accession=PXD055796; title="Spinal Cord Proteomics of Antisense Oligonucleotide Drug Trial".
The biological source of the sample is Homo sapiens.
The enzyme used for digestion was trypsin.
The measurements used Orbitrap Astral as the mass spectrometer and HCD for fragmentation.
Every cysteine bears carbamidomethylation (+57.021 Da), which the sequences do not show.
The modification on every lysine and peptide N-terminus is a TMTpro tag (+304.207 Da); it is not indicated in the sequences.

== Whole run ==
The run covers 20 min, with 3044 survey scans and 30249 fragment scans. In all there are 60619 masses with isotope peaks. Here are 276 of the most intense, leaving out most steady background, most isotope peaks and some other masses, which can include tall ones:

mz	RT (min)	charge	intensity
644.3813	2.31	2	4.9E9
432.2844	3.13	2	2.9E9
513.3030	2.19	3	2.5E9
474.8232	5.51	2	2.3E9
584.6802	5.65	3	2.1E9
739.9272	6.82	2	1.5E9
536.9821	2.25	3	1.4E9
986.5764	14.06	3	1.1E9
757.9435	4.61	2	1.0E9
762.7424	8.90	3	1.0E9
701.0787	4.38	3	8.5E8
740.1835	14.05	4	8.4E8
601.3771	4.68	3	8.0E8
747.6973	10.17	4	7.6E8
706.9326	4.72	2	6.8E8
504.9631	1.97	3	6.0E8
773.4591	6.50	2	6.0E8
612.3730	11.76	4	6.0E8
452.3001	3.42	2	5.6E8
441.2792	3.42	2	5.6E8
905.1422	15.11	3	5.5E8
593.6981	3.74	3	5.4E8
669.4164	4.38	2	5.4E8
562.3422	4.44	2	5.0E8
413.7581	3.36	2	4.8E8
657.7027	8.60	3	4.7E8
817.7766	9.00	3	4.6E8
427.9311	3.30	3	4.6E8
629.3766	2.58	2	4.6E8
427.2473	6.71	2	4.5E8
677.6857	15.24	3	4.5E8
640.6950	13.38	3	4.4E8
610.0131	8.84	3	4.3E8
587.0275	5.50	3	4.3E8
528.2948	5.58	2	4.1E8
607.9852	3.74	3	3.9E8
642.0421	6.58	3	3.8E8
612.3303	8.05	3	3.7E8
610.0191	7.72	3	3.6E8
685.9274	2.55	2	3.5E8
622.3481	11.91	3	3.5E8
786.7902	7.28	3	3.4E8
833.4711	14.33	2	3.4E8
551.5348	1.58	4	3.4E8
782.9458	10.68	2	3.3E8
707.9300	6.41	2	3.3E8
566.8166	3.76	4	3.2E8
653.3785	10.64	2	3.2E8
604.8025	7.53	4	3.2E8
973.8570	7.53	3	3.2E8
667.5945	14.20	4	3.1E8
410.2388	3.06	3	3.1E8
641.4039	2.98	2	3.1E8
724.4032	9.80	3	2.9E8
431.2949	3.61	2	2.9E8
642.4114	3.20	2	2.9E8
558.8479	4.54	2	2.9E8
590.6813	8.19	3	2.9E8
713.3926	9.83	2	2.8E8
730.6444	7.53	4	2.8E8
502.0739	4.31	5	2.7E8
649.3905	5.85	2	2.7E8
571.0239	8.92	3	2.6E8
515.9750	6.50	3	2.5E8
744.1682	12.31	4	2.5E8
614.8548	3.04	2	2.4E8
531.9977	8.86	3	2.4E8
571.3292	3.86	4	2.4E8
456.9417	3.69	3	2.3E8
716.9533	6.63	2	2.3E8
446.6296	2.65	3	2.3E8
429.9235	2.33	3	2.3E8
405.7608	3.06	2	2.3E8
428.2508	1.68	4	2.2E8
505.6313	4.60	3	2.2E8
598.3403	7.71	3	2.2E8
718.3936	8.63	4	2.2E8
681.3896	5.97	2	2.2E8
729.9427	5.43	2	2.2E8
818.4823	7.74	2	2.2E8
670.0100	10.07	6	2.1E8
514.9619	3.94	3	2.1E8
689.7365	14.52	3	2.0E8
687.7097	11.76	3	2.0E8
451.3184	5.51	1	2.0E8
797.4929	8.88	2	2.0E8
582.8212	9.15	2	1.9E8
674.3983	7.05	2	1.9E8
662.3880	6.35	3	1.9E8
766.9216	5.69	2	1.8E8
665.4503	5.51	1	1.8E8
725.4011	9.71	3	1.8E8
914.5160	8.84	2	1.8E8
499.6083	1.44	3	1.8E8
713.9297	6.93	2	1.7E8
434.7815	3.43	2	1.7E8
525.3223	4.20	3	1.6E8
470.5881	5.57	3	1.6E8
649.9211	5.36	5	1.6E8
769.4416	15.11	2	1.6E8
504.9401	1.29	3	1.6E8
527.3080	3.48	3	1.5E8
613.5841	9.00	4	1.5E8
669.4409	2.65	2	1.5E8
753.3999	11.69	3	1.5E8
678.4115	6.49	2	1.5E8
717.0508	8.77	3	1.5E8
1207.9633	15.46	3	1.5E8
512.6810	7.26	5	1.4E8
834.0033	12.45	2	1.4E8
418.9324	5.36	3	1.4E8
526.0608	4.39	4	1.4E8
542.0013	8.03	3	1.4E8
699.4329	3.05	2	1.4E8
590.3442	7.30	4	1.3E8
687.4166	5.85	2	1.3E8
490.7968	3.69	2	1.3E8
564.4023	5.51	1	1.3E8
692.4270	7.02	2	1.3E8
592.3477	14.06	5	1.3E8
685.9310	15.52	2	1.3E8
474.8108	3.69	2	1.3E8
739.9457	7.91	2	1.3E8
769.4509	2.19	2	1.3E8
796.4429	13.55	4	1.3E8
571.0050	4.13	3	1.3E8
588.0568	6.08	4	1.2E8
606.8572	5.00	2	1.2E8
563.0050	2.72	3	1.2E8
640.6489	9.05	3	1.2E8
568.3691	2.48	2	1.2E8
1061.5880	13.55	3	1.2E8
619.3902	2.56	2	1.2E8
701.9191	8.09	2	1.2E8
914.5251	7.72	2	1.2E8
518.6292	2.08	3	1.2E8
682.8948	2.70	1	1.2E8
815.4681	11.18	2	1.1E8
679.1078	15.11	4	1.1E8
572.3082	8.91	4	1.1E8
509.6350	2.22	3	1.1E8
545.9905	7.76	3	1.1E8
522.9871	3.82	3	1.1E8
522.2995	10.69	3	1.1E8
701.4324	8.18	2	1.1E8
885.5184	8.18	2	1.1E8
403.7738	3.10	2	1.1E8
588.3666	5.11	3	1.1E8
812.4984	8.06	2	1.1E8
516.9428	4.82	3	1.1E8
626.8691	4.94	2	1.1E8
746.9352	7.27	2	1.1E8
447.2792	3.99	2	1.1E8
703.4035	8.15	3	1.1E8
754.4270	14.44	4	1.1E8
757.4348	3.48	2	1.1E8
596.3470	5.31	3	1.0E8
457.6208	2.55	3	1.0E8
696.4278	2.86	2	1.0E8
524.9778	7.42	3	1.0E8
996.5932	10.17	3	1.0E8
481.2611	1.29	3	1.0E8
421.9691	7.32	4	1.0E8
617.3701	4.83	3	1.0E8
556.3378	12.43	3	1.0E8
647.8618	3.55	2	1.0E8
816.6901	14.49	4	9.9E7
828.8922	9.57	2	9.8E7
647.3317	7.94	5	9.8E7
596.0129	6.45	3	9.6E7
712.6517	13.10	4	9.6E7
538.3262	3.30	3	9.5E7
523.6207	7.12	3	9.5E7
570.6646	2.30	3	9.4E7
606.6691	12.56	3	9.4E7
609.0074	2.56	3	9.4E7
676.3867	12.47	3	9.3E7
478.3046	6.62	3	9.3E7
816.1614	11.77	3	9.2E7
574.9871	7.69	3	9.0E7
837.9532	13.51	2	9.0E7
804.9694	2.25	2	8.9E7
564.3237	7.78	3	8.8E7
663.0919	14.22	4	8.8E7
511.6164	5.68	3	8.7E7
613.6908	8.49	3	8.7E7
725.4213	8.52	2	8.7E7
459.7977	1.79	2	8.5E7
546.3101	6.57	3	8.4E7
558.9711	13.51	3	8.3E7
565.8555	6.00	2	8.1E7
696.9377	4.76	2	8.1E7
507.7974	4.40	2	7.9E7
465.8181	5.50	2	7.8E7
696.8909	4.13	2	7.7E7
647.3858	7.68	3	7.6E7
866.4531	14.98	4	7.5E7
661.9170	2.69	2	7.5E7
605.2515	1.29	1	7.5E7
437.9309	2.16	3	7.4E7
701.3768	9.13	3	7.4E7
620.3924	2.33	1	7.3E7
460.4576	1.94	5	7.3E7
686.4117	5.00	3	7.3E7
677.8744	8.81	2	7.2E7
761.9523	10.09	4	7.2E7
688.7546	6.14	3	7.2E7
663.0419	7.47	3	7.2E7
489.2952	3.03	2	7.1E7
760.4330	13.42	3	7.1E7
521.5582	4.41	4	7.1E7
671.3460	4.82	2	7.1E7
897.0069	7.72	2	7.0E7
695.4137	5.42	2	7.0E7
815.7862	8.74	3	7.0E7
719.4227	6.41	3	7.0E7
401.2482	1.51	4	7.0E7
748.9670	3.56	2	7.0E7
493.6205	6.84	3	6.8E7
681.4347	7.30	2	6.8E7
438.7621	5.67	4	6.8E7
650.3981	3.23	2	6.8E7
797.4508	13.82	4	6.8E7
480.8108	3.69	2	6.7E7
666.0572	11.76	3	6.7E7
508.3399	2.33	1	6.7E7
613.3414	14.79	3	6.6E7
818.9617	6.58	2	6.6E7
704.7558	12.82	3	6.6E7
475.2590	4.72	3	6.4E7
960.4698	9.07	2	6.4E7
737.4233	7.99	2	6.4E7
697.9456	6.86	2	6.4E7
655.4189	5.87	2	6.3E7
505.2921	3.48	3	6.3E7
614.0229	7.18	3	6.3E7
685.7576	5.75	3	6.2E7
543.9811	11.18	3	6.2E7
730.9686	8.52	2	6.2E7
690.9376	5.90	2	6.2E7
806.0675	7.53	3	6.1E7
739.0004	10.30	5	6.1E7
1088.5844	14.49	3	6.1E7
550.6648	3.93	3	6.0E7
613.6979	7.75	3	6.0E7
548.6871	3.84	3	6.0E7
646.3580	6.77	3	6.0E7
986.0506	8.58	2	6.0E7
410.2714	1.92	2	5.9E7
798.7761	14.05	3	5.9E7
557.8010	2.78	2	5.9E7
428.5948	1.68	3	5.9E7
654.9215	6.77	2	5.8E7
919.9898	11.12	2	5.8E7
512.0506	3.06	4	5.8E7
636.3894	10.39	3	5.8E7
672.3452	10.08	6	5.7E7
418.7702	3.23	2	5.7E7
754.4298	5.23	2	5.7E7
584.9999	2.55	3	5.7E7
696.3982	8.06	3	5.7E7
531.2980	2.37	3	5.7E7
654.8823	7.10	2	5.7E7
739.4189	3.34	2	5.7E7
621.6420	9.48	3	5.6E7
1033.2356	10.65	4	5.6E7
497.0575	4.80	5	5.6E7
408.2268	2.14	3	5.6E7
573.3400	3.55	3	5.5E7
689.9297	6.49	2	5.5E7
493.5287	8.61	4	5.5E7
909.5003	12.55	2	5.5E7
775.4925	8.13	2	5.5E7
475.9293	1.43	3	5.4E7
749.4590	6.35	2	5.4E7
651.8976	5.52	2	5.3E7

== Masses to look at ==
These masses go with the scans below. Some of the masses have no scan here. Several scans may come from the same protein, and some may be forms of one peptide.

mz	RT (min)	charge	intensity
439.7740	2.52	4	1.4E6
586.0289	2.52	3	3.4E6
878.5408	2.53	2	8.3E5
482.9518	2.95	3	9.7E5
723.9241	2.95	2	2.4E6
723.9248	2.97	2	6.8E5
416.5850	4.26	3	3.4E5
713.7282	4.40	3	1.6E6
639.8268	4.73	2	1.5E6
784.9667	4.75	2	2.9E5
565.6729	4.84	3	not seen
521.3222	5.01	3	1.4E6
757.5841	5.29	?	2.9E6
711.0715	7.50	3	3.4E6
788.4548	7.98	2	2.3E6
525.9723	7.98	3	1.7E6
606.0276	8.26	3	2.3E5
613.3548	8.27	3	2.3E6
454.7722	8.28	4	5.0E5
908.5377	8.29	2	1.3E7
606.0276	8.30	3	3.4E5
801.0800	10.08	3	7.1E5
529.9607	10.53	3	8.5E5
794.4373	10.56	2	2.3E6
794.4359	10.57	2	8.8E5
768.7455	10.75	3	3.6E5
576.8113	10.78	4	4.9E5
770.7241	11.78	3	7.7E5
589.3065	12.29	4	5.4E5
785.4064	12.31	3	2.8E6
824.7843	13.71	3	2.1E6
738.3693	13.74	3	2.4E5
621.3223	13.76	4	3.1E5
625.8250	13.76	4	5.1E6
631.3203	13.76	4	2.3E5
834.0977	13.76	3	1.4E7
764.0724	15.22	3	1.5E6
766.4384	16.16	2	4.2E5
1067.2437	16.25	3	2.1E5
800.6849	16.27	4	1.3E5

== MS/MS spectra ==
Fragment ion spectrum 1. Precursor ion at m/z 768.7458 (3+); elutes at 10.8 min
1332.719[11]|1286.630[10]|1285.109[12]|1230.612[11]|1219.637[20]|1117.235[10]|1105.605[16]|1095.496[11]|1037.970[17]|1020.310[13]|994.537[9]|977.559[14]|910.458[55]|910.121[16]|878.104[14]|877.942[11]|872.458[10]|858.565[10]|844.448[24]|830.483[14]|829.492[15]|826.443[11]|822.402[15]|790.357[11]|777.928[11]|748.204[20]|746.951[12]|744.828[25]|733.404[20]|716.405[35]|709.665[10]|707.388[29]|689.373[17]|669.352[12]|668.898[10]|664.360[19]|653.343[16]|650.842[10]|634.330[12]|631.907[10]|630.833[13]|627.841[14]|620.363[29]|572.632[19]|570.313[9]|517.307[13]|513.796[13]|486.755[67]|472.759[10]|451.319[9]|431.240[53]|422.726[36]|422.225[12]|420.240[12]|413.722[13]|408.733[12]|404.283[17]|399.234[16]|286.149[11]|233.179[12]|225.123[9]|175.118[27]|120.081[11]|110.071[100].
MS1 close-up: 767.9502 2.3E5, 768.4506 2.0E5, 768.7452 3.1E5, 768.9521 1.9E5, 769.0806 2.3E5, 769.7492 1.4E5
Peak identities:
* 175.118 = y1 +R
* 517.307 = y4 +TLQ
* 716.405 = y6 +AQ
* 829.492 = y7 +L
* 1105.605 = y9 +EF
* 1219.637 = y10 +N
* 1332.719 = y11 +L
* 420.240 = b1 +D
* 707.388 = b4 +LSS
* 844.448 = b5 +H
* 422.726 = b5^2+
* 486.755 = b6^2+ +Q
* 286.149 = y2-NH3
* 399.234 = y3-NH3
* 877.942 = y15-NH3^2+
* 689.373 = b4-H2O
* 413.722 = b5-H2O^2+
* 110.071 = immonium H
* 120.081 = immonium F
Candidate: DLSSHQLNEFLAQTLQR (99%)

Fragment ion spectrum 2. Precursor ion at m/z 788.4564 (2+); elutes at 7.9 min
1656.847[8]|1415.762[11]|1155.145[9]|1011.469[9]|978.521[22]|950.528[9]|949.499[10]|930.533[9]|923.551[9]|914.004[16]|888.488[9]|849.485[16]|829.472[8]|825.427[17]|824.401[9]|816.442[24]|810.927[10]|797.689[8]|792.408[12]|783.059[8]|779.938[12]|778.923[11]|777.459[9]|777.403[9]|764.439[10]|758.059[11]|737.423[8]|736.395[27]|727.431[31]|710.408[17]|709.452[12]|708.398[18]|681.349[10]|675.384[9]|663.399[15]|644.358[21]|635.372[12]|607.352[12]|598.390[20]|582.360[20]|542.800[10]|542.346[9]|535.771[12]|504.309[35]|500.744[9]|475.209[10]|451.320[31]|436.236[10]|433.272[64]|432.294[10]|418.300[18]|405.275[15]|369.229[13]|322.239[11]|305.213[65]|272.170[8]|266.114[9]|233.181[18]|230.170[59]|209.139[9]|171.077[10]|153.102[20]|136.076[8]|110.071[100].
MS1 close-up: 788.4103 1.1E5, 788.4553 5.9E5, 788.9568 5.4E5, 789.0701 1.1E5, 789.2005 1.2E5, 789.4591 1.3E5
Peak identities:
* 451.320 = y1 +K
* 598.390 = y2 +F
* 727.431 = y3 +E
* 433.272 = b1 +Q
* 504.309 = b2 +A
* 736.395 = b4 +MT
* 849.485 = b5 +L
* 978.521 = b6 +E
* 710.408 = y3-NH3
* 923.551 = y5-H2O
* 405.275 = a1
* 607.352 = a3
* 708.398 = a4
* 950.528 = a6
* 779.938 = prec-NH3^2+
* 305.213 = tag ion
Candidate: QAMTLEFK (99%)

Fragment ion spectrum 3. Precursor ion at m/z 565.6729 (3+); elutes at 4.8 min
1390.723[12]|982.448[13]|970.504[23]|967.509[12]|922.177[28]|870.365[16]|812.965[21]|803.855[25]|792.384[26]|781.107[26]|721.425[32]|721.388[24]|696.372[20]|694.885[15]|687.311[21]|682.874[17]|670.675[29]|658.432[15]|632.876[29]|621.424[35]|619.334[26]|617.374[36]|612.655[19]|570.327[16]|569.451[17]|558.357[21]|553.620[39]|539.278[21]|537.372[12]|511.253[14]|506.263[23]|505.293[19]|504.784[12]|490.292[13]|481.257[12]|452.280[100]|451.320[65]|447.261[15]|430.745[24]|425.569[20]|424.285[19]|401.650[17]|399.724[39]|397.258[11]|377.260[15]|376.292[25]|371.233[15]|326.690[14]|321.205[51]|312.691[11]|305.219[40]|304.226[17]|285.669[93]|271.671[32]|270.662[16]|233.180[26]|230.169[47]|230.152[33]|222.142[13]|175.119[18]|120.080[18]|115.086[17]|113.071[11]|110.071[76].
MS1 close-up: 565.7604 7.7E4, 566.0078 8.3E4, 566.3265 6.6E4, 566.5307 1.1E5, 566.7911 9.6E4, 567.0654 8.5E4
Peak identities:
* 451.320 = y1 +K
* 621.424 = y3 +GL
* 570.327 = b2 +HQ
* 285.669 = b2^2+
* 399.724 = b4^2+ +VE
* 481.257 = b5^2+ +Y
* 505.293 = y6-NH3^2+
* 326.690 = b3-NH3^2+
* 447.261 = int(YLGL)
* 110.071 = immonium H
Candidate: HQVEYLGLK (95%)

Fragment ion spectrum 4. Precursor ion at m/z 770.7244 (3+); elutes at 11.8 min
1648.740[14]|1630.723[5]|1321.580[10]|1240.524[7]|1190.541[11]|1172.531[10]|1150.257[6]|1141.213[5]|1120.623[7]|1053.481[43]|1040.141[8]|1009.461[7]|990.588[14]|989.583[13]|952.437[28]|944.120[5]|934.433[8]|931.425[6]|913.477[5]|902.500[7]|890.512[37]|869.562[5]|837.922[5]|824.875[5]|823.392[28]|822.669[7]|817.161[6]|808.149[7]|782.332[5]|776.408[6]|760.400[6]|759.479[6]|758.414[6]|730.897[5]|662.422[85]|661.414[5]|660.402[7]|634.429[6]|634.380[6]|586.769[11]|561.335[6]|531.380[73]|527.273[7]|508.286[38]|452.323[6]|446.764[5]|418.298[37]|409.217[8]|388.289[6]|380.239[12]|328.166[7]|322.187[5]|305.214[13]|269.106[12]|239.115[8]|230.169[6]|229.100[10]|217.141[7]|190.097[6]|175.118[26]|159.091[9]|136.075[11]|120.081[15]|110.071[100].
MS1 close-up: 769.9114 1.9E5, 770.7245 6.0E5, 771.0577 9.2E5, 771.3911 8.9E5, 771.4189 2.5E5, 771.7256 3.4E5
Peak identities:
* 175.118 = y1 +R
* 322.187 = y2 +F
* 409.217 = y3 +S
* 508.286 = y4 +V
* 823.392 = y7 +AED
* 952.437 = y8 +E
* 1053.481 = y9 +T
* 1190.541 = y10 +H
* 1321.580 = y11 +M
* 1648.740 = y14 +PMV
* 824.875 = y14^2+
* 418.298 = b1 +I
* 531.380 = b2 +I
* 662.422 = b3 +M
* 759.479 = b4 +P
* 890.512 = b5 +M
* 989.583 = b6 +V
* 1120.623 = b7 +M
* 934.433 = y8-H2O
* 1172.531 = y10-H2O
* 586.769 = y10-H2O^2+
* 1630.723 = y14-H2O
* 634.429 = a3
* 229.100 = int(MP)
* 239.115 = int(HT)
* 269.106 = int(MH)
* 328.166 = int(PMV)
* 110.071 = immonium H
* 120.081 = immonium F
* 305.214 = tag ion
* 990.588 = b6 iso1
Candidate: IIMPMVMHTEAEDVSFR (99%)

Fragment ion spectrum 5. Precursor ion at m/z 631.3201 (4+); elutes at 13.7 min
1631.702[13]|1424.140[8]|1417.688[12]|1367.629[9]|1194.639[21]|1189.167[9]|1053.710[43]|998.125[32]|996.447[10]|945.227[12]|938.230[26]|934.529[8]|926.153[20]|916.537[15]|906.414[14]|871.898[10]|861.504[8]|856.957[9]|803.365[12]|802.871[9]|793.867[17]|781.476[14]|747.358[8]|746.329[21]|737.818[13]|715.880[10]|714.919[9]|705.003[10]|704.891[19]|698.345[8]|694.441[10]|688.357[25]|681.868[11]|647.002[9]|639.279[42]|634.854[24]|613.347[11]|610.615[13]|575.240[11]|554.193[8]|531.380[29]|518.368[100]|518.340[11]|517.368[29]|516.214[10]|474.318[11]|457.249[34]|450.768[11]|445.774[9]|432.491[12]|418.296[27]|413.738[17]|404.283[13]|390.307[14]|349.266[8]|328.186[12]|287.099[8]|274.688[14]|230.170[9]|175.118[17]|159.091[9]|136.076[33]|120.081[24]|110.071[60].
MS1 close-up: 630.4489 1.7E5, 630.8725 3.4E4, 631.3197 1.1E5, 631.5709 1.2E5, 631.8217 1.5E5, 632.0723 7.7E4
Peak identities:
* 175.118 = y1 +R
* 457.249 = y4 +GPQ
* 746.329 = y12^2+
* 802.871 = y13^2+ +L
* 996.447 = y16^2+ +YSH
* 418.296 = b1 +I
* 531.380 = b2 +L
* 694.441 = b3 +Y
* 781.476 = b4 +S
* 715.880 = b9^2+
* 737.818 = y12-NH3^2+
* 793.867 = y13-H2O^2+
* 450.768 = b5-H2O^2+
* 390.307 = a1
* 110.071 = immonium H
* 120.081 = immonium F
* 136.076 = immonium Y
* 803.365 = y13^2+ iso1
Candidate: ILYSHLVDYFPEFDGPQR with a sodium ion in place of a proton (+21.982 Da); the site is not settled (90%)

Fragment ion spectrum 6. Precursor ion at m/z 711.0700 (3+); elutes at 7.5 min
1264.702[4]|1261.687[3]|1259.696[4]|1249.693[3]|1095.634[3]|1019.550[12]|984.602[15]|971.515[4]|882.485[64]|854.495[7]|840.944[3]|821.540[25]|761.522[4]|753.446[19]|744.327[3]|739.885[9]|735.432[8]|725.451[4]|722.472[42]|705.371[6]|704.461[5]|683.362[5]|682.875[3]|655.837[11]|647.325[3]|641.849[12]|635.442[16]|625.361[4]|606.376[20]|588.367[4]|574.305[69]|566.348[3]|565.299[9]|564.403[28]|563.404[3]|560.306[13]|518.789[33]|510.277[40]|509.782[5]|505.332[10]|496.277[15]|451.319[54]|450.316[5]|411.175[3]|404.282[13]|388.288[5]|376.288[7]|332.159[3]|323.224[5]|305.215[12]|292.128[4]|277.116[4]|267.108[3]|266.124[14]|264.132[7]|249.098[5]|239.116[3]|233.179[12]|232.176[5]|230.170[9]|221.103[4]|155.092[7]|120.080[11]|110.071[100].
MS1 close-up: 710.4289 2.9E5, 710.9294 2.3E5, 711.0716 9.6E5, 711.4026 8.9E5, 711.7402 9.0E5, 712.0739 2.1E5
Peak identities:
* 451.319 = y1 +K
* 564.403 = y2 +I
* 635.442 = y3 +A
* 722.472 = y4 +S
* 821.540 = y5 +V
* 984.602 = y6 +Y
* 625.361 = y8^2+ +HQ
* 404.282 = b1 +V
* 505.332 = b2 +T
* 606.376 = b3 +T
* 753.446 = b4 +F
* 882.485 = b5 +E
* 1019.550 = b6 +H
* 510.277 = b6^2+
* 574.305 = b7^2+ +Q
* 655.837 = b8^2+ +Y
* 705.371 = b9^2+ +V
* 840.944 = b12^2+ +SAI
* 704.461 = y4-H2O
* 1095.634 = y7-NH3
* 588.367 = b3-H2O
* 735.432 = b4-H2O
* 565.299 = b7-H2O^2+
* 647.325 = b8-NH3^2+
* 739.885 = b10-H2O^2+
* 376.288 = a1
* 725.451 = a4
* 854.495 = a5
* 249.098 = int(EH-H2O)
* 264.132 = int(QY-CO)
* 266.124 = int(HQ)
* 267.108 = int(EH)
* 277.116 = int(FE)
* 292.128 = int(QY)
* 110.071 = immonium H
* 120.080 = immonium F
* 305.215 = tag ion
Candidate: VTTFEHQYVSAIK (99%)

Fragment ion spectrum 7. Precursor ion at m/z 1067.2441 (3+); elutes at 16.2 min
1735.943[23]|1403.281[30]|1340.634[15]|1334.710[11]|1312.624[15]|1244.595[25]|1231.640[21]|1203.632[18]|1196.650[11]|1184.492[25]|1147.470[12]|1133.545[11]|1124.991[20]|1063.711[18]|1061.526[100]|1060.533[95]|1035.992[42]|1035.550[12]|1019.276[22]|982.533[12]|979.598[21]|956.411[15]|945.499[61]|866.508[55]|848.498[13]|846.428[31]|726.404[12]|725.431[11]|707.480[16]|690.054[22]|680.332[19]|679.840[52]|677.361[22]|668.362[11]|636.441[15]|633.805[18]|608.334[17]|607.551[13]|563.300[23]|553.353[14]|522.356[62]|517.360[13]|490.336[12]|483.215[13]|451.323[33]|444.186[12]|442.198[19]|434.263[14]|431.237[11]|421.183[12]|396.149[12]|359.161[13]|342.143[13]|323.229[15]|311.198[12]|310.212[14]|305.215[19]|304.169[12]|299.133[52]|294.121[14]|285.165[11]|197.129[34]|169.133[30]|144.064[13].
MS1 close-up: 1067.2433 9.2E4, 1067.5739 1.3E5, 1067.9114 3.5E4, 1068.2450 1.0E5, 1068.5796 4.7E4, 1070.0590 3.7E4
Peak identities:
* 451.323 = y1 +K
* 522.356 = y2 +A
* 866.508 = y5 +CAL
* 979.598 = y6 +L
* 434.263 = b1 +E
* 563.300 = b2 +E
* 846.428 = b4 +PW
* 945.499 = b5 +V
* 1060.533 = b6 +D
* 1340.634 = b9-H2O
* 299.133 = int(PNS)
* 310.212 = int(PVL)
* 305.215 = tag ion
Candidate: EEPWVDPNSPVLLEDPVLCALAK (90%)

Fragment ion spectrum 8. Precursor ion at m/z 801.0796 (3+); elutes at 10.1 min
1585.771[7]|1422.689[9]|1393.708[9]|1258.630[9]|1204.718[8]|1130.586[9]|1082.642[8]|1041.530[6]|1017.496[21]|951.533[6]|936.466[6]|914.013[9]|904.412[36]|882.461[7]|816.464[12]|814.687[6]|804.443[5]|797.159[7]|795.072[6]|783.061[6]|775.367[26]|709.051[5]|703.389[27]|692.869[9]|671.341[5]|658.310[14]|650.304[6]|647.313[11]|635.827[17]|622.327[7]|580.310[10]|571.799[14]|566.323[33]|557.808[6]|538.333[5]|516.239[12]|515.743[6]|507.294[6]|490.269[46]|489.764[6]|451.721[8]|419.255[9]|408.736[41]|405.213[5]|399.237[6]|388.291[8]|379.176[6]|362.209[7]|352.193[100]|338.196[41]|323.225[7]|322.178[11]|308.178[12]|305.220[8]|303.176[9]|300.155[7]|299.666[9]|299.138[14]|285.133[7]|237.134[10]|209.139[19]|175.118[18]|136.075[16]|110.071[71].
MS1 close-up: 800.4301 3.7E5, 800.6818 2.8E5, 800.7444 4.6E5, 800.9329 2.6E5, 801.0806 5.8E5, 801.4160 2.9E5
Peak identities:
* 175.118 = y1 +R
* 303.176 = y2 +Q
* 647.313 = y5 +SQE
* 775.367 = y7 +GA
* 904.412 = y8 +E
* 1017.496 = y9 +L
* 1130.586 = y10 +L
* 1258.630 = y11 +Q
* 419.255 = b1 +N
* 566.323 = b2 +F
* 703.389 = b3 +H
* 352.193 = b3^2+
* 816.464 = b4 +I
* 408.736 = b4^2+
* 490.269 = b5^2+ +Y
* 571.799 = b6^2+ +Y
* 635.827 = b7^2+ +Q
* 538.333 = a2
* 795.072 = prec-NH3^3+
* 285.133 = int(FH)
* 300.155 = int(LEG)
* 405.213 = int(YQL)
* 110.071 = immonium H
* 136.075 = immonium Y
Candidate: NFHIYYQLLEGASQEQR with an M+1 precursor (99%)

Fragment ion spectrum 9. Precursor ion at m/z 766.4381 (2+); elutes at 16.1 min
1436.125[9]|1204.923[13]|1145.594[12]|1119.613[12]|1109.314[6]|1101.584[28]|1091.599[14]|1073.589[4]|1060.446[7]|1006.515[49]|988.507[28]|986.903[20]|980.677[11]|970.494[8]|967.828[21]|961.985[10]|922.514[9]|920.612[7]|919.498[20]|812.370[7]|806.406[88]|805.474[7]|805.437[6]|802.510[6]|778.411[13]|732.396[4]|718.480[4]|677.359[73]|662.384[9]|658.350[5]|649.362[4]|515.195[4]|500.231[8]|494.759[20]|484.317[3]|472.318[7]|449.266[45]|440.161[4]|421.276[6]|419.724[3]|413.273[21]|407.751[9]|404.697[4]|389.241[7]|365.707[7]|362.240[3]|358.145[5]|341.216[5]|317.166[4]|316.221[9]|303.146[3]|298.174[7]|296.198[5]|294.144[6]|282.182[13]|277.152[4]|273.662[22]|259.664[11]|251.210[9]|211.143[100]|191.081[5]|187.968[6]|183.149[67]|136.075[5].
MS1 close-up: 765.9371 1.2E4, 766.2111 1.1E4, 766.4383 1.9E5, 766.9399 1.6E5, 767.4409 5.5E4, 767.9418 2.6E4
Peak identities:
* 316.221 = y3 +IAL
* 413.273 = y4 +P
* 362.240 = b1 +G
* 449.266 = b2 +S
* 677.359 = b4 +PM
* 806.406 = b5 +E
* 919.498 = b6 +I
* 1006.515 = b7 +S
* 1119.613 = b8 +L
* 988.507 = b7-H2O
* 1101.584 = b8-H2O
* 421.276 = a2
* 649.362 = a4
* 778.411 = a5
* 1091.599 = a8
* 183.149 = int(LP-CO)
* 211.143 = int(LP)
* 282.182 = int(PIA)
* 298.174 = int(SLP)
Candidate: GSPMEISLPIAL (99%)

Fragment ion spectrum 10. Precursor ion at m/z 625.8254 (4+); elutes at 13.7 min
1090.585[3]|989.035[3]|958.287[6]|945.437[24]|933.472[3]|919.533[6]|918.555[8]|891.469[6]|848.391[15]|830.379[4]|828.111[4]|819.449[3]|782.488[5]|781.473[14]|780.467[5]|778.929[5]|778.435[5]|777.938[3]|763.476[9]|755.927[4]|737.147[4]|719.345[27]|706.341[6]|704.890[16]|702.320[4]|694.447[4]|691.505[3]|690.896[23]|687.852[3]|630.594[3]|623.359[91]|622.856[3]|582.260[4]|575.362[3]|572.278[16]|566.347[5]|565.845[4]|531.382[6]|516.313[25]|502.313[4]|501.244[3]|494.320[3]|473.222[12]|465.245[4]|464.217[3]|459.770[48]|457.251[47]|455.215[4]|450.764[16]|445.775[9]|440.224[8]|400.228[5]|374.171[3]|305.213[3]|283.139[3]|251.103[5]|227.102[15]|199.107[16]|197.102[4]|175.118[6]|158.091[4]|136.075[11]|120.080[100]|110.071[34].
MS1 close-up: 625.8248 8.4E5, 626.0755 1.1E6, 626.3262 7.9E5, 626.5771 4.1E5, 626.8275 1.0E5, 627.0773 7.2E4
Compared with scan 5, the neutral mass is about 21.98 Da lighter. Recurring here: scan 5's b2, b3, b4, y1 and y4. Moved by the same mass, divided by the ion's charge: scan 5's b9^2+ to 704.890.
Peak identities:
* 175.118 = y1 +R
* 400.228 = y3 +PQ
* 457.251 = y4 +G
* 572.278 = y5 +D
* 719.345 = y6 +F
* 848.391 = y7 +E
* 945.437 = y8 +P
* 473.222 = y8^2+
* 531.382 = b2 +IL
* 694.447 = b3 +Y
* 781.473 = b4 +S
* 459.770 = b5^2+ +H
* 516.313 = b6^2+ +L
* 565.845 = b7^2+ +V
* 623.359 = b8^2+ +D
* 704.890 = b9^2+ +Y
* 778.435 = b10^2+ +F
* 891.469 = b12^2+ +PE
* 158.091 = y1-NH3
* 440.224 = y4-NH3
* 702.320 = y6-NH3
* 830.379 = y7-H2O
* 464.217 = y8-H2O^2+
* 763.476 = b4-H2O
* 450.764 = b5-H2O^2+
* 199.107 = int(PE-CO)
* 227.102 = int(PE)
* 251.103 = int(YS)
* 283.139 = int(GPQ)
* 374.171 = int(FPE)
* 465.245 = int(HLVD)
* 501.244 = int(LYSH)
* 110.071 = immonium H
* 120.080 = immonium F
* 136.075 = immonium Y
* 305.213 = tag ion
* 566.347 = b7^2+ iso1
Candidate: ILYSHLVDYFPEFDGPQR (99%)

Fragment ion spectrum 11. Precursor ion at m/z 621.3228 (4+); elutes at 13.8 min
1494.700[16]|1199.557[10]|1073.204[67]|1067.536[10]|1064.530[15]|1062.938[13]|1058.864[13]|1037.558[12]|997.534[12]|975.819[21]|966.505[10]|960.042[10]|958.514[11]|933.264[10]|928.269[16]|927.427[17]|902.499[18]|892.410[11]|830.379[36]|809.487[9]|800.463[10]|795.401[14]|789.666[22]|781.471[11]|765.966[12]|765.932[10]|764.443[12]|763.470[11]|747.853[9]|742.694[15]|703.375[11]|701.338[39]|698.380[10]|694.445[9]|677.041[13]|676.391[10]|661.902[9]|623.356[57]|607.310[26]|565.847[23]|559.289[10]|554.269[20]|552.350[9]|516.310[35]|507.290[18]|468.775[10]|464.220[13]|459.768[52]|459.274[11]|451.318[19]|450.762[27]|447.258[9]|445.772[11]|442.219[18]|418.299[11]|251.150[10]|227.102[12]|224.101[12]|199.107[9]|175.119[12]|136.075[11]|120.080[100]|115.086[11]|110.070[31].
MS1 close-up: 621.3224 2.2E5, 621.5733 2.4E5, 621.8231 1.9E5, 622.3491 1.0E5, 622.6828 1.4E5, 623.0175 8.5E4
Relative to scan 10, the neutral mass is about 18.01 Da lighter. The peaks in common include scan 10's b3, b4, b5^2+, b6^2+, b7^2+, b8^2+ and y1. Shifted by that mass, divided by the ion's charge: scan 10's y5 to 554.269, y6 to 701.338, y7 to 830.379, y8 to 927.427, y8^2+ to 464.220.
Peak identities:
* 175.119 = y1 +R
* 554.269 = y5
* 701.338 = y6 +F
* 830.379 = y7 +E
* 927.427 = y8 +P
* 464.220 = y8^2+
* 418.299 = b1 +I
* 694.445 = b3 +LY
* 781.471 = b4 +S
* 459.768 = b5^2+ +H
* 516.310 = b6^2+ +L
* 565.847 = b7^2+ +V
* 623.356 = b8^2+ +D
* 763.470 = b4-H2O
* 450.762 = b5-H2O^2+
* 199.107 = int(PE-CO)
* 227.102 = int(PE)
* 251.150 = int(HL)
* 110.070 = immonium H
* 120.080 = immonium F
* 136.075 = immonium Y
Candidate: ILYSHLVDYFPEFD(-h2o)GPQR (85%)

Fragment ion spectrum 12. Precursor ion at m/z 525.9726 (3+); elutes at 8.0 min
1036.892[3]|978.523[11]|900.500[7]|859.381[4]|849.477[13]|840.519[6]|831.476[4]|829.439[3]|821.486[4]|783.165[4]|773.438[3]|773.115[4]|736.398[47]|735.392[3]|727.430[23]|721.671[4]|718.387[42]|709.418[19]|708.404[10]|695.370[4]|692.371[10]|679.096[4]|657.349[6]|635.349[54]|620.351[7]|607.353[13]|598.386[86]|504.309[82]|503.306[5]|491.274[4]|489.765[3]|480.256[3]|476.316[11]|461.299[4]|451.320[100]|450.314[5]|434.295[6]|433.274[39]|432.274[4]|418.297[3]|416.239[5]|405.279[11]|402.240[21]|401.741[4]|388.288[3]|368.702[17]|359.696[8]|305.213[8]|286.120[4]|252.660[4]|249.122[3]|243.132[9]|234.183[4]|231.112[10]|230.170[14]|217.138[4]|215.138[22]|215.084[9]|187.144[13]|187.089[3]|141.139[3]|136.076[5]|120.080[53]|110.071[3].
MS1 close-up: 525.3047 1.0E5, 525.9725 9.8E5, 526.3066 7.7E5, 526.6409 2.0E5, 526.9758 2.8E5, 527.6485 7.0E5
Same neutral mass as scan 2, in a different charge state and at about the same time. Shared peaks include that scan's b1, b2, b4, b5, b6, y1, y2 and y3.
Peak identities:
* 451.320 = y1 +K
* 598.386 = y2 +F
* 727.430 = y3 +E
* 840.519 = y4 +L
* 433.274 = b1 +Q
* 504.309 = b2 +A
* 635.349 = b3 +M
* 736.398 = b4 +T
* 849.477 = b5 +L
* 978.523 = b6 +E
* 434.295 = y1-NH3
* 709.418 = y3-H2O
* 718.387 = b4-H2O
* 831.476 = b5-H2O
* 405.279 = a1
* 476.316 = a2
* 607.353 = a3
* 708.404 = a4
* 821.486 = a5
* 187.144 = int(TL-CO)
* 215.138 = int(TL)
* 243.132 = int(LE)
* 120.080 = immonium F
* 305.213 = tag ion
Candidate: QAMTLEFK (99%)

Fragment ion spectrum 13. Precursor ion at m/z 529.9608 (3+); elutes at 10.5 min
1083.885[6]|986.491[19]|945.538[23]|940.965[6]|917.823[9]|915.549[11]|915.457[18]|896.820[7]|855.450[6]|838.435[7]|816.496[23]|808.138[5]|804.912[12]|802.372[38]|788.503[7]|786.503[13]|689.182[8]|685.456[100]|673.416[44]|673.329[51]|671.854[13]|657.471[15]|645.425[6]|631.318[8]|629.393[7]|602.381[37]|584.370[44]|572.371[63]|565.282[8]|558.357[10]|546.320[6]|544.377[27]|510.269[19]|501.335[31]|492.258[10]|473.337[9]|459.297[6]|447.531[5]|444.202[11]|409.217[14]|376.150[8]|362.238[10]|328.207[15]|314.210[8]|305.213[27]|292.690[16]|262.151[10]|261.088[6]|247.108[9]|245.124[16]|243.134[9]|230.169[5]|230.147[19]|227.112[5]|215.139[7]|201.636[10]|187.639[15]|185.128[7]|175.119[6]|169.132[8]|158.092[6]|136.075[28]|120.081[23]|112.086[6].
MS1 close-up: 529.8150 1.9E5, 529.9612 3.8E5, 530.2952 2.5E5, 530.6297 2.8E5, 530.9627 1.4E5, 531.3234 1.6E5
Peak identities:
* 175.119 = y1 +R
* 262.151 = y2 +S
* 409.217 = y3 +F
* 510.269 = y4 +T
* 673.329 = y5 +Y
* 802.372 = y6 +E
* 915.457 = y7 +L
* 986.491 = y8 +A
* 501.335 = b2 +PV
* 602.381 = b3 +T
* 673.416 = b4 +A
* 786.503 = b5 +L
* 915.549 = b6 +E
* 158.092 = y1-NH3
* 245.124 = y2-NH3
* 492.258 = y4-H2O
* 584.370 = b3-H2O
* 473.337 = a2
* 645.425 = a4
* 185.128 = int(AL)
* 215.139 = int(LE-CO)
* 243.134 = int(LE)
* 112.086 = immonium R-NH3
* 120.081 = immonium F
* 136.075 = immonium Y
* 305.213 = tag ion
Candidate: PVTALEYTFSR (99%)

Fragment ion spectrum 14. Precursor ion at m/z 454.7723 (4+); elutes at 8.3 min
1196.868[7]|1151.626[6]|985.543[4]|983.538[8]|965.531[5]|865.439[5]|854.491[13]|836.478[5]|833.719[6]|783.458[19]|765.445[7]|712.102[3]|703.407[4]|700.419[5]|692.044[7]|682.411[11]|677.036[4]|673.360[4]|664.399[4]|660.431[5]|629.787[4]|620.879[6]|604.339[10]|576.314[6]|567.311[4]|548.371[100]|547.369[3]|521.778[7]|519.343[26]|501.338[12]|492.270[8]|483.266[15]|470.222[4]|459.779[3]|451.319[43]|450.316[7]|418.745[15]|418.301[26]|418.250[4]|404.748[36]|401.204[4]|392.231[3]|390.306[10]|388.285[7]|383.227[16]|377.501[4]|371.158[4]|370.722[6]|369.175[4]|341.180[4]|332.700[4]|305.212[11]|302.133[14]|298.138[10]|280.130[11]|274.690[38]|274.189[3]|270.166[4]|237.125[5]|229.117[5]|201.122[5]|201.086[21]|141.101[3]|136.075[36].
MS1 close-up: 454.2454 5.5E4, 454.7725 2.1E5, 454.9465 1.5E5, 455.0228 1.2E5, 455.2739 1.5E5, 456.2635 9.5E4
Peak identities:
* 451.319 = y1 +K
* 548.371 = y2 +P
* 274.690 = y2^2+
* 418.301 = b1 +L
* 519.343 = b2 +T
* 682.411 = b3 +Y
* 783.458 = b4 +T
* 854.491 = b5 +A
* 983.538 = b6 +E
* 501.338 = b2-H2O
* 664.399 = b3-H2O
* 765.445 = b4-H2O
* 836.478 = b5-H2O
* 965.531 = b6-H2O
* 1151.626 = b8-H2O
* 390.306 = a1
* 201.086 = int(AE)
* 201.122 = int(EV-CO)
* 229.117 = int(EV)
* 302.133 = int(TAE)
* 383.227 = int(VSVP)
* 401.204 = int(TAEV)
* 136.075 = immonium Y
* 305.212 = tag ion
Candidate: LTYTAEVSVPK (99%)

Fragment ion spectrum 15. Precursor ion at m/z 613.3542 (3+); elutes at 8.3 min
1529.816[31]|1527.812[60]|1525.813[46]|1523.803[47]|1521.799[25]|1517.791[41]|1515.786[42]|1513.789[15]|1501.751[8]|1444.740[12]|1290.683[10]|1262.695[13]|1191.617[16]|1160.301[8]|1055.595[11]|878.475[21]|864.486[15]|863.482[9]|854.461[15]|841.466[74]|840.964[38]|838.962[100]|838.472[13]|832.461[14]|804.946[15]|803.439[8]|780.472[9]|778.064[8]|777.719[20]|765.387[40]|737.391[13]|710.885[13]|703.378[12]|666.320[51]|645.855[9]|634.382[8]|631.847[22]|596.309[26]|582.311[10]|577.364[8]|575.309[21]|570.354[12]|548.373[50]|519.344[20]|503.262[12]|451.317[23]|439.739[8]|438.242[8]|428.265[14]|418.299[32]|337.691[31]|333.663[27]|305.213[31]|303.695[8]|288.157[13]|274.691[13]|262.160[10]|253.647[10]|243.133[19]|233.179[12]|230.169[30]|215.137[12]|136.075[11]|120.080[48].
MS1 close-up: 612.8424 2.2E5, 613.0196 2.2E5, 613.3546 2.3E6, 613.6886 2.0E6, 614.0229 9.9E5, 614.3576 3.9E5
Peak identities:
* 451.317 = y1 +K
* 548.373 = y2 +P
* 274.691 = y2^2+
* 1055.595 = y7
* 710.885 = y10^2+ +TYT
* 418.299 = b1 +L
* 519.344 = b2 +T
* 1191.617 = b8
* 1290.683 = b9 +V
* 1262.695 = a9
* 136.075 = immonium Y
* 305.213 = tag ion
Candidate: LTYTAEVSVPK with a sodium ion in place of a proton (+21.982 Da) (unlocalised) (40%)

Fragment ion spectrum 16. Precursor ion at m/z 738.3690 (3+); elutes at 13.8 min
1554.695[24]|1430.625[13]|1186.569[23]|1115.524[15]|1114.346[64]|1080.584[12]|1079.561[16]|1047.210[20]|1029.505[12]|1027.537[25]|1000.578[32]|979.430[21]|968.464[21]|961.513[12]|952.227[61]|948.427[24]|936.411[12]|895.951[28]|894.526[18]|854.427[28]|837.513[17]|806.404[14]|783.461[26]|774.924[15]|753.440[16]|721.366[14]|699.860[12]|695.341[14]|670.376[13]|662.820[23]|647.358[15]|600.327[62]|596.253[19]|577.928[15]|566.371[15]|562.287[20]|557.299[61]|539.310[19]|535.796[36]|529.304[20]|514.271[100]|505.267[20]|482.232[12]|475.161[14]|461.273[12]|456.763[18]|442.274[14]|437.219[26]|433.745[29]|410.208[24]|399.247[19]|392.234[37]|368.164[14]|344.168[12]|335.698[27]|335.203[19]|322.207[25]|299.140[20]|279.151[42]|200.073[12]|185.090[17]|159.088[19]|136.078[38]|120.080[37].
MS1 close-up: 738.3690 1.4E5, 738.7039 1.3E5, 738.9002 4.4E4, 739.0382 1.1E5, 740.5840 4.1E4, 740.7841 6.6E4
Peak identities:
* 482.232 = y4
* 854.427 = y7 +QIM
* 968.464 = y8 +N
* 1115.524 = y9 +F
* 1186.569 = y10 +A
* 1430.625 = y12 +ED
* 557.299 = b2 +DH
* 279.151 = b2^2+
* 670.376 = b3 +L
* 335.698 = b3^2+
* 783.461 = b4 +L
* 392.234 = b4^2+
* 456.763 = b5^2+ +E
* 1027.537 = b6 +D
* 514.271 = b6^2+
* 596.253 = y5-NH3
* 505.267 = b6-H2O^2+
* 1080.584 = b7-H2O
* 529.304 = a2
* 120.080 = immonium F
* 136.078 = immonium Y
Candidate: DHLLEDAFNQIMGYSR (98%)

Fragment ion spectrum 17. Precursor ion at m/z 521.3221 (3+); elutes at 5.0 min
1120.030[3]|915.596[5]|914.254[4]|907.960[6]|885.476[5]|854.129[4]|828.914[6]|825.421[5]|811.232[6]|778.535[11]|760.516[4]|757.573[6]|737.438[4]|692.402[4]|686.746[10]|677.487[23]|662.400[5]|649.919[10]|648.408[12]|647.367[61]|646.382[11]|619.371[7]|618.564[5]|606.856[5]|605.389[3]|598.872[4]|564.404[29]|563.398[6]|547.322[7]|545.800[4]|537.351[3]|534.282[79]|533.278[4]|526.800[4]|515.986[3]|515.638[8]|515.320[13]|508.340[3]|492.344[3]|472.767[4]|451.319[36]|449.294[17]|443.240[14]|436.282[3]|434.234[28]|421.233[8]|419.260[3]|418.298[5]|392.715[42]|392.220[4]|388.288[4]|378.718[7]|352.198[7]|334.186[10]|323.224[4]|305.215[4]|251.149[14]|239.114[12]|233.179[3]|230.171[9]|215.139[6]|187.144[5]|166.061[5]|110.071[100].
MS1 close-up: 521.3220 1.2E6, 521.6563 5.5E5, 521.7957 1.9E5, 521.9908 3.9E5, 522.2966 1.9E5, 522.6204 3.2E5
Peak identities:
* 451.319 = y1 +K
* 564.404 = y2 +L
* 677.487 = y3 +L
* 778.535 = y4 +T
* 915.596 = y5 +H
* 419.260 = b1 +N
* 534.282 = b2 +D
* 647.367 = b3 +I
* 392.715 = b4^2+ +H
* 885.476 = b5 +T
* 443.240 = b5^2+
* 760.516 = y4-H2O
* 449.294 = y5-H2O^2+
* 434.234 = b5-H2O^2+
* 547.322 = b7-H2O^2+
* 619.371 = a3
* 515.320 = prec-H2O^3+
* 187.144 = int(TL-CO)
* 215.139 = int(TL)
* 239.114 = int(HT)
* 251.149 = int(IH)
* 334.186 = int(IHT-H2O)
* 352.198 = int(IHT)
* 110.071 = immonium H
* 305.215 = tag ion
Candidate: NDIHTLLK (99%)

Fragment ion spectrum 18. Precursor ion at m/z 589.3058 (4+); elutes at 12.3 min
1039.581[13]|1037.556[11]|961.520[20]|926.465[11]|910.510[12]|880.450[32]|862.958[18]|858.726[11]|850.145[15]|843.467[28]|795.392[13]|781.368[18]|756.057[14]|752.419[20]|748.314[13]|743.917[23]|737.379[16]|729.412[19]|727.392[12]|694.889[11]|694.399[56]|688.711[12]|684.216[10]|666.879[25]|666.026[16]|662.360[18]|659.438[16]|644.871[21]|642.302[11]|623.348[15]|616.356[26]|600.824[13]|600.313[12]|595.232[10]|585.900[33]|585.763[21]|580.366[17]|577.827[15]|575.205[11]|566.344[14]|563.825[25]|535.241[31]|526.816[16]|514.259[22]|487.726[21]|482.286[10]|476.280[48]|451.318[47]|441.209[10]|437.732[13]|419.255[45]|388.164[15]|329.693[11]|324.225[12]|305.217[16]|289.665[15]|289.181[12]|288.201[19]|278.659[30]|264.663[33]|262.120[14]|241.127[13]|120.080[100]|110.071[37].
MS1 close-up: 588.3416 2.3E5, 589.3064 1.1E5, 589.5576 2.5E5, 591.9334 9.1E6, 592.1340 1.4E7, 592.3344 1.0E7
Peak identities:
* 451.318 = y1 +K
* 580.366 = y2 +E
* 694.399 = y3 +N
* 419.255 = b1 +N
* 476.280 = b2 +G
* 623.348 = b3 +F
* 880.450 = b5 +EQ
* 1037.556 = y6-NH3
* 388.164 = int(CIN)
* 120.080 = immonium F
* 305.217 = tag ion
Candidate: NGFEQFCINFVNEK (99%)

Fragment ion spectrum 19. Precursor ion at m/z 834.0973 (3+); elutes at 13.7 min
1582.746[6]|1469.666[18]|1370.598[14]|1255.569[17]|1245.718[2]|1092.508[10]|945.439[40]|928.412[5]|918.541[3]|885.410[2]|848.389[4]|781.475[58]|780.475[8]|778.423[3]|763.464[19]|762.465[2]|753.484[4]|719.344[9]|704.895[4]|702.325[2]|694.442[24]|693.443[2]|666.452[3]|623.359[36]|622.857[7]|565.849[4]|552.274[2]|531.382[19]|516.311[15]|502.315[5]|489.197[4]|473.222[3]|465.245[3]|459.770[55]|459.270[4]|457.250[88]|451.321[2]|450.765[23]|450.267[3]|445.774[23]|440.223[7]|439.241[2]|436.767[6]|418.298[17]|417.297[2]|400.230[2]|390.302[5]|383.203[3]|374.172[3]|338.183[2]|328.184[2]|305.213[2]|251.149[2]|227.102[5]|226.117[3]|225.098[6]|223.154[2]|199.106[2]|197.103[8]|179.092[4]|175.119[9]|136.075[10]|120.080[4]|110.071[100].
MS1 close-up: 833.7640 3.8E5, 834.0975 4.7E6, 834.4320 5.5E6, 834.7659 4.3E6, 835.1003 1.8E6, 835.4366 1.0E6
Same neutral mass as scan 10, in a different charge state and at about the same time. Shared peaks include scan 10's b10^2+, y1, y3, y4, y6, y7, y8 and y8^2+.
Peak identities:
* 175.119 = y1 +R
* 400.230 = y3 +PQ
* 457.250 = y4 +G
* 719.344 = y6 +FD
* 848.389 = y7 +E
* 945.439 = y8 +P
* 473.222 = y8^2+
* 1092.508 = y9 +F
* 1255.569 = y10 +Y
* 1370.598 = y11 +D
* 1469.666 = y12 +V
* 1582.746 = y13 +L
* 418.298 = b1 +I
* 531.382 = b2 +L
* 694.442 = b3 +Y
* 781.475 = b4 +S
* 918.541 = b5 +H
* 459.770 = b5^2+
* 516.311 = b6^2+ +L
* 565.849 = b7^2+ +V
* 1245.718 = b8 +D
* 623.359 = b8^2+
* 704.895 = b9^2+ +Y
* 778.423 = b10^2+ +F
* 383.203 = y3-NH3
* 439.241 = y4-H2O
* 440.223 = y4-NH3
* 702.325 = y6-NH3
* 928.412 = y8-NH3
* 763.464 = b4-H2O
* 450.765 = b5-H2O^2+
* 390.302 = a1
* 666.452 = a3
* 753.484 = a4
* 197.103 = int(SH-CO)
* 199.106 = int(PE-CO)
* 223.154 = int(HL-CO)
* 225.098 = int(SH)
* 226.117 = int(PQ)
* 227.102 = int(PE)
* 251.149 = int(HL)
* 328.184 = int(LVD)
* 338.183 = int(SHL)
* 374.172 = int(FPE)
* 465.245 = int(HLVD)
* 489.197 = int(PEFD)
* 110.071 = immonium H
* 120.080 = immonium F
* 136.075 = immonium Y
* 305.213 = tag ion
Candidate: ILYSHLVDYFPEFDGPQR (99%)

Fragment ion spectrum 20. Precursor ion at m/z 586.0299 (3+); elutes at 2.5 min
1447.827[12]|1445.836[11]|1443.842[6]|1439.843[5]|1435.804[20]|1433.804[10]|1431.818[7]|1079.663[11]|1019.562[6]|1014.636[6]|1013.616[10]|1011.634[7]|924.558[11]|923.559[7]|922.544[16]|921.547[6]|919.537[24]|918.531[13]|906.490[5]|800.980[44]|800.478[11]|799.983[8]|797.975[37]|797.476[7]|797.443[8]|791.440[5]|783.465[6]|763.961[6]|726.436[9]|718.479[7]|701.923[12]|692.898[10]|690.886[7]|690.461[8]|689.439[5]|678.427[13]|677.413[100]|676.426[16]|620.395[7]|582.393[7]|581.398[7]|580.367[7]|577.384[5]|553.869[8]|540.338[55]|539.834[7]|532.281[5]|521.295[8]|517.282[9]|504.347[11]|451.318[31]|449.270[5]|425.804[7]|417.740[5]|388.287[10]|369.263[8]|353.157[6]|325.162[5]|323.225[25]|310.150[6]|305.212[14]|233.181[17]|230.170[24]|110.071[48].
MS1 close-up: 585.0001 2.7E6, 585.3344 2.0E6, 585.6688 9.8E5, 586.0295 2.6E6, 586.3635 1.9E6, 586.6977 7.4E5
Peak identities:
* 451.318 = y1 +K
* 580.367 = y2 +E
* 677.413 = y3 +P
* 906.490 = y6 +GGD
* 1019.562 = y7 +L
* 369.263 = b1^2+ +K
* 425.804 = b2^2+ +L
* 1079.663 = b5 +GGD
* 540.338 = b5^2+
* 305.212 = tag ion
Candidate: KLGGDPEK (95%)

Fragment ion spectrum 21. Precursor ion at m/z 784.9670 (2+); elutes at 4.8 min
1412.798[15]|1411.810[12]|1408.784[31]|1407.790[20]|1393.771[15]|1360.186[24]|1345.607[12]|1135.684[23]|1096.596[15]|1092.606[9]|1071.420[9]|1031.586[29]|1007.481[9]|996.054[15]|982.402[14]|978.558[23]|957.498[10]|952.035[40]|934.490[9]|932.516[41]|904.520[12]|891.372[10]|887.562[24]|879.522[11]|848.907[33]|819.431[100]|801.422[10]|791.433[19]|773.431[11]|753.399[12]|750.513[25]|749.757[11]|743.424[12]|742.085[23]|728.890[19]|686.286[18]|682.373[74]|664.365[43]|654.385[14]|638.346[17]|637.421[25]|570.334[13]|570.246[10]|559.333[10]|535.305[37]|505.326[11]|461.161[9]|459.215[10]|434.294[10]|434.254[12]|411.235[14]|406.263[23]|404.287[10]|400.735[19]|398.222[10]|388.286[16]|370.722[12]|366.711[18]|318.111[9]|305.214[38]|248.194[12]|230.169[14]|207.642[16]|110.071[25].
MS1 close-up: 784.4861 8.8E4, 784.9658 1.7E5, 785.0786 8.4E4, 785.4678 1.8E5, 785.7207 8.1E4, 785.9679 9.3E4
Peak identities:
* 637.421 = y3 +VSK
* 750.513 = y4 +L
* 887.562 = y5 +H
* 1135.684 = y7 +TF
* 434.254 = b1 +E
* 535.305 = b2 +T
* 682.373 = b3 +F
* 819.431 = b4 +H
* 932.516 = b5 +L
* 1031.586 = b6 +V
* 434.294 = y1-NH3
* 559.333 = y7-H2O^2+
* 664.365 = b3-H2O
* 801.422 = b4-H2O
* 406.263 = a1
* 654.385 = a3
* 791.433 = a4
* 904.520 = a5
* 398.222 = int(FHL)
* 110.071 = immonium H
* 305.214 = tag ion
Candidate: ETFHLVSK (99%)

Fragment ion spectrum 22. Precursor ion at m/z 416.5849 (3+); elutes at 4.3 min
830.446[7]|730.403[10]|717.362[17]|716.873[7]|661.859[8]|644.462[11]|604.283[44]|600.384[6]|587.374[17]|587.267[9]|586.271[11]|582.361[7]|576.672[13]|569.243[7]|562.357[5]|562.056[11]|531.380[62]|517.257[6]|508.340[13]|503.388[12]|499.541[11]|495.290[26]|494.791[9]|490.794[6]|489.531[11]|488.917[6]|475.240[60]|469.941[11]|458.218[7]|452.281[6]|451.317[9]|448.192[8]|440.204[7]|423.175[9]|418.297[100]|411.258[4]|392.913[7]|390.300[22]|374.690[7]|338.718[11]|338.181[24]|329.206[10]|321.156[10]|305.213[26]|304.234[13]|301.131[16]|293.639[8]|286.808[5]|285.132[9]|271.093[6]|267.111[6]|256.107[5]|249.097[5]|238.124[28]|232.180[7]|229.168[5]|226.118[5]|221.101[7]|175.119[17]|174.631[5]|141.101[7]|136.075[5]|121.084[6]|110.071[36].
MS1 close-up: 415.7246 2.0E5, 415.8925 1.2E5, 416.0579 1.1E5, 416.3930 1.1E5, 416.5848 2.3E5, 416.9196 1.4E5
Peak identities:
* 175.119 = y1 +R
* 338.181 = y2 +Y
* 475.240 = y3 +H
* 238.124 = y3^2+
* 604.283 = y4 +E
* 717.362 = y5 +L
* 830.446 = y6 +L
* 418.297 = b1 +L
* 531.380 = b2 +L
* 644.462 = b3 +L
* 321.156 = y2-NH3
* 458.218 = y3-NH3
* 586.271 = y4-H2O
* 293.639 = y4-H2O^2+
* 390.300 = a1
* 503.388 = a2
* 301.131 = int(HY)
* 110.071 = immonium H
* 136.075 = immonium Y
* 305.213 = tag ion
Candidate: LLLEHYR (99%)

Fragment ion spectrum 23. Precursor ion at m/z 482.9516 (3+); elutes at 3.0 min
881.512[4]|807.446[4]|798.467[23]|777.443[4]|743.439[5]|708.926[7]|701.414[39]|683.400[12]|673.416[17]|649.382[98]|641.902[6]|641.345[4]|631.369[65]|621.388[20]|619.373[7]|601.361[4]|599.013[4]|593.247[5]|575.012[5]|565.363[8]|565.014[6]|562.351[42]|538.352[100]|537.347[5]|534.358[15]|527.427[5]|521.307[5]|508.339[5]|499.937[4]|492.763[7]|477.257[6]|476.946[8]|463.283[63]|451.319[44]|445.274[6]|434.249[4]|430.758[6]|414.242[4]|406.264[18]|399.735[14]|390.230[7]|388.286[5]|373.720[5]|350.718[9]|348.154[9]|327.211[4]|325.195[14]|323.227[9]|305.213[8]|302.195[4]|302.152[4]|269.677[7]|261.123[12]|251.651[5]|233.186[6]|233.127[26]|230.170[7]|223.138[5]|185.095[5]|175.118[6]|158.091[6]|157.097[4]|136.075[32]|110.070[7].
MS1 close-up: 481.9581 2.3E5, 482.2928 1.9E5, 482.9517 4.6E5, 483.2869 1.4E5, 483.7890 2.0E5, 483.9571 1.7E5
Peak identities:
* 451.319 = y1 +K
* 538.352 = y2 +S
* 269.677 = y2^2+
* 701.414 = y3 +Y
* 798.467 = y4 +P
* 399.735 = y4^2+
* 406.264 = b1 +T
* 463.283 = b2 +G
* 562.351 = b3 +V
* 649.382 = b4 +S
* 683.400 = y3-H2O
* 434.249 = y5-H2O^2+
* 445.274 = b2-H2O
* 631.369 = b4-H2O
* 534.358 = a3
* 621.388 = a4
* 476.946 = prec-H2O^3+
* 157.097 = int(GV)
* 233.127 = int(PY-CO)
* 261.123 = int(PY)
* 348.154 = int(SPY)
* 136.075 = immonium Y
* 305.213 = tag ion
Candidate: TGVSPYSK (99%)

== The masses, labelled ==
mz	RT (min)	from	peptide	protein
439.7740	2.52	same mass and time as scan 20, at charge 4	KLGGDPEK	ACO1
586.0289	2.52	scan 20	KLGGDPEK	ACO1
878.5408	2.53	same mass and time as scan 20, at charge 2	KLGGDPEK	ACO1
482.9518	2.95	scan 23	TGVSPYSK	TRIM9 (or a close relative)
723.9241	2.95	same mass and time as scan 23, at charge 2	TGVSPYSK	TRIM9 (or a close relative)
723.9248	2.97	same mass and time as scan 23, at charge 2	TGVSPYSK	TRIM9 (or a close relative)
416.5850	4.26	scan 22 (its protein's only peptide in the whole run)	LLLEHYR	FEM1B (rests on one peptide)
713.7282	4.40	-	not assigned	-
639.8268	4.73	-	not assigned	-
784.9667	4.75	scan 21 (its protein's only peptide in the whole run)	ETFHLVSK	AP3S1 (rests on one peptide)
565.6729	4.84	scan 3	HQVEYLGLK	MYO1F (or a close relative)
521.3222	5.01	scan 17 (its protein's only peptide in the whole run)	NDIHTLLK	EEF1E1 (rests on one peptide)
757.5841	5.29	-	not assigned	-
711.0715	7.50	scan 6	VTTFEHQYVSAIK	GNA11
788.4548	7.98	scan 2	QAMTLEFK	SHMT1
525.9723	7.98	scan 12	QAMTLEFK	SHMT1
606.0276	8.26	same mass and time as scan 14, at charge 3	LTYTAEVSVPK	LTA4H
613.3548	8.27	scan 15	LTYTAEVSVPK + a sodium ion in place of a proton (+21.982 Da) (site open) (only a guess)	LTA4H, if the peptide is right
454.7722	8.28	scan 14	LTYTAEVSVPK	LTA4H
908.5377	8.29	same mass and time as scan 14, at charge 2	LTYTAEVSVPK	LTA4H
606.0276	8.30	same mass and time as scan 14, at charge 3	LTYTAEVSVPK	LTA4H
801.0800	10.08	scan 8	NFHIYYQLLEGASQEQR with an M+1 precursor	MYO1F
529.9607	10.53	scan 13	PVTALEYTFSR	ATP1B3
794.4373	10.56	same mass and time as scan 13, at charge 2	PVTALEYTFSR	ATP1B3
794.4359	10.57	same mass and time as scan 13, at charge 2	PVTALEYTFSR	ATP1B3
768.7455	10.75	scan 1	DLSSHQLNEFLAQTLQR	LTA4H
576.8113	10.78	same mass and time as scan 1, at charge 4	DLSSHQLNEFLAQTLQR	LTA4H
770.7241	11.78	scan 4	IIMPMVMHTEAEDVSFR	NRXN3
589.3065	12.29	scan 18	NGFEQFCINFVNEK	MYO1F (or a close relative)
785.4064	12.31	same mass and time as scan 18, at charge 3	NGFEQFCINFVNEK	MYO1F (or a close relative)
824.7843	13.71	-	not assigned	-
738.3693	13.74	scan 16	DHLLEDAFNQIMGYSR	HECW2
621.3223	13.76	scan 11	ILYSHLVDYFPEFD(-h2o)GPQR	GNA11
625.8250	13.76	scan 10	ILYSHLVDYFPEFDGPQR	GNA11
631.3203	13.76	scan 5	ILYSHLVDYFPEFDGPQR, carrying a sodium ion in place of a proton (+21.982 Da) at an undetermined site	GNA11
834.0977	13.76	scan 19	ILYSHLVDYFPEFDGPQR	GNA11
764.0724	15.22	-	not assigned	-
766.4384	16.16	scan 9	GSPMEISLPIAL	LTA4H
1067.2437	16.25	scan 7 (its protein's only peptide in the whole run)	EEPWVDPNSPVLLEDPVLCALAK	AKR1C1 (or a close relative) (rests on one peptide)
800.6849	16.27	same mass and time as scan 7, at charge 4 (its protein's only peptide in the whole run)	EEPWVDPNSPVLLEDPVLCALAK	AKR1C1 (or a close relative) (rests on one peptide)

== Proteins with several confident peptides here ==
- Scans 1, 9 and 14: 3 peptides of Leukotriene A-4 hydrolase (LTA4H, P09960). These scans cover residues 84-95, 155-165 and 494-510 of its 611 residues. Scan 15 may belong here too.
- Scans 3, 8 and 18: 3 peptides of Unconventional myosin-If (MYO1F, O00160). These scans cover residues 206-222, 396-409 and 603-611 of its 1098 residues. 2 of the peptides could also come from a close relative.
- Scans 5, 6, 10, 11 and 19: 2 peptides of Guanine nucleotide-binding protein subunit alpha-11 (GNA11, P29992). These scans cover residues 121-133 and 283-300 of its 359 residues.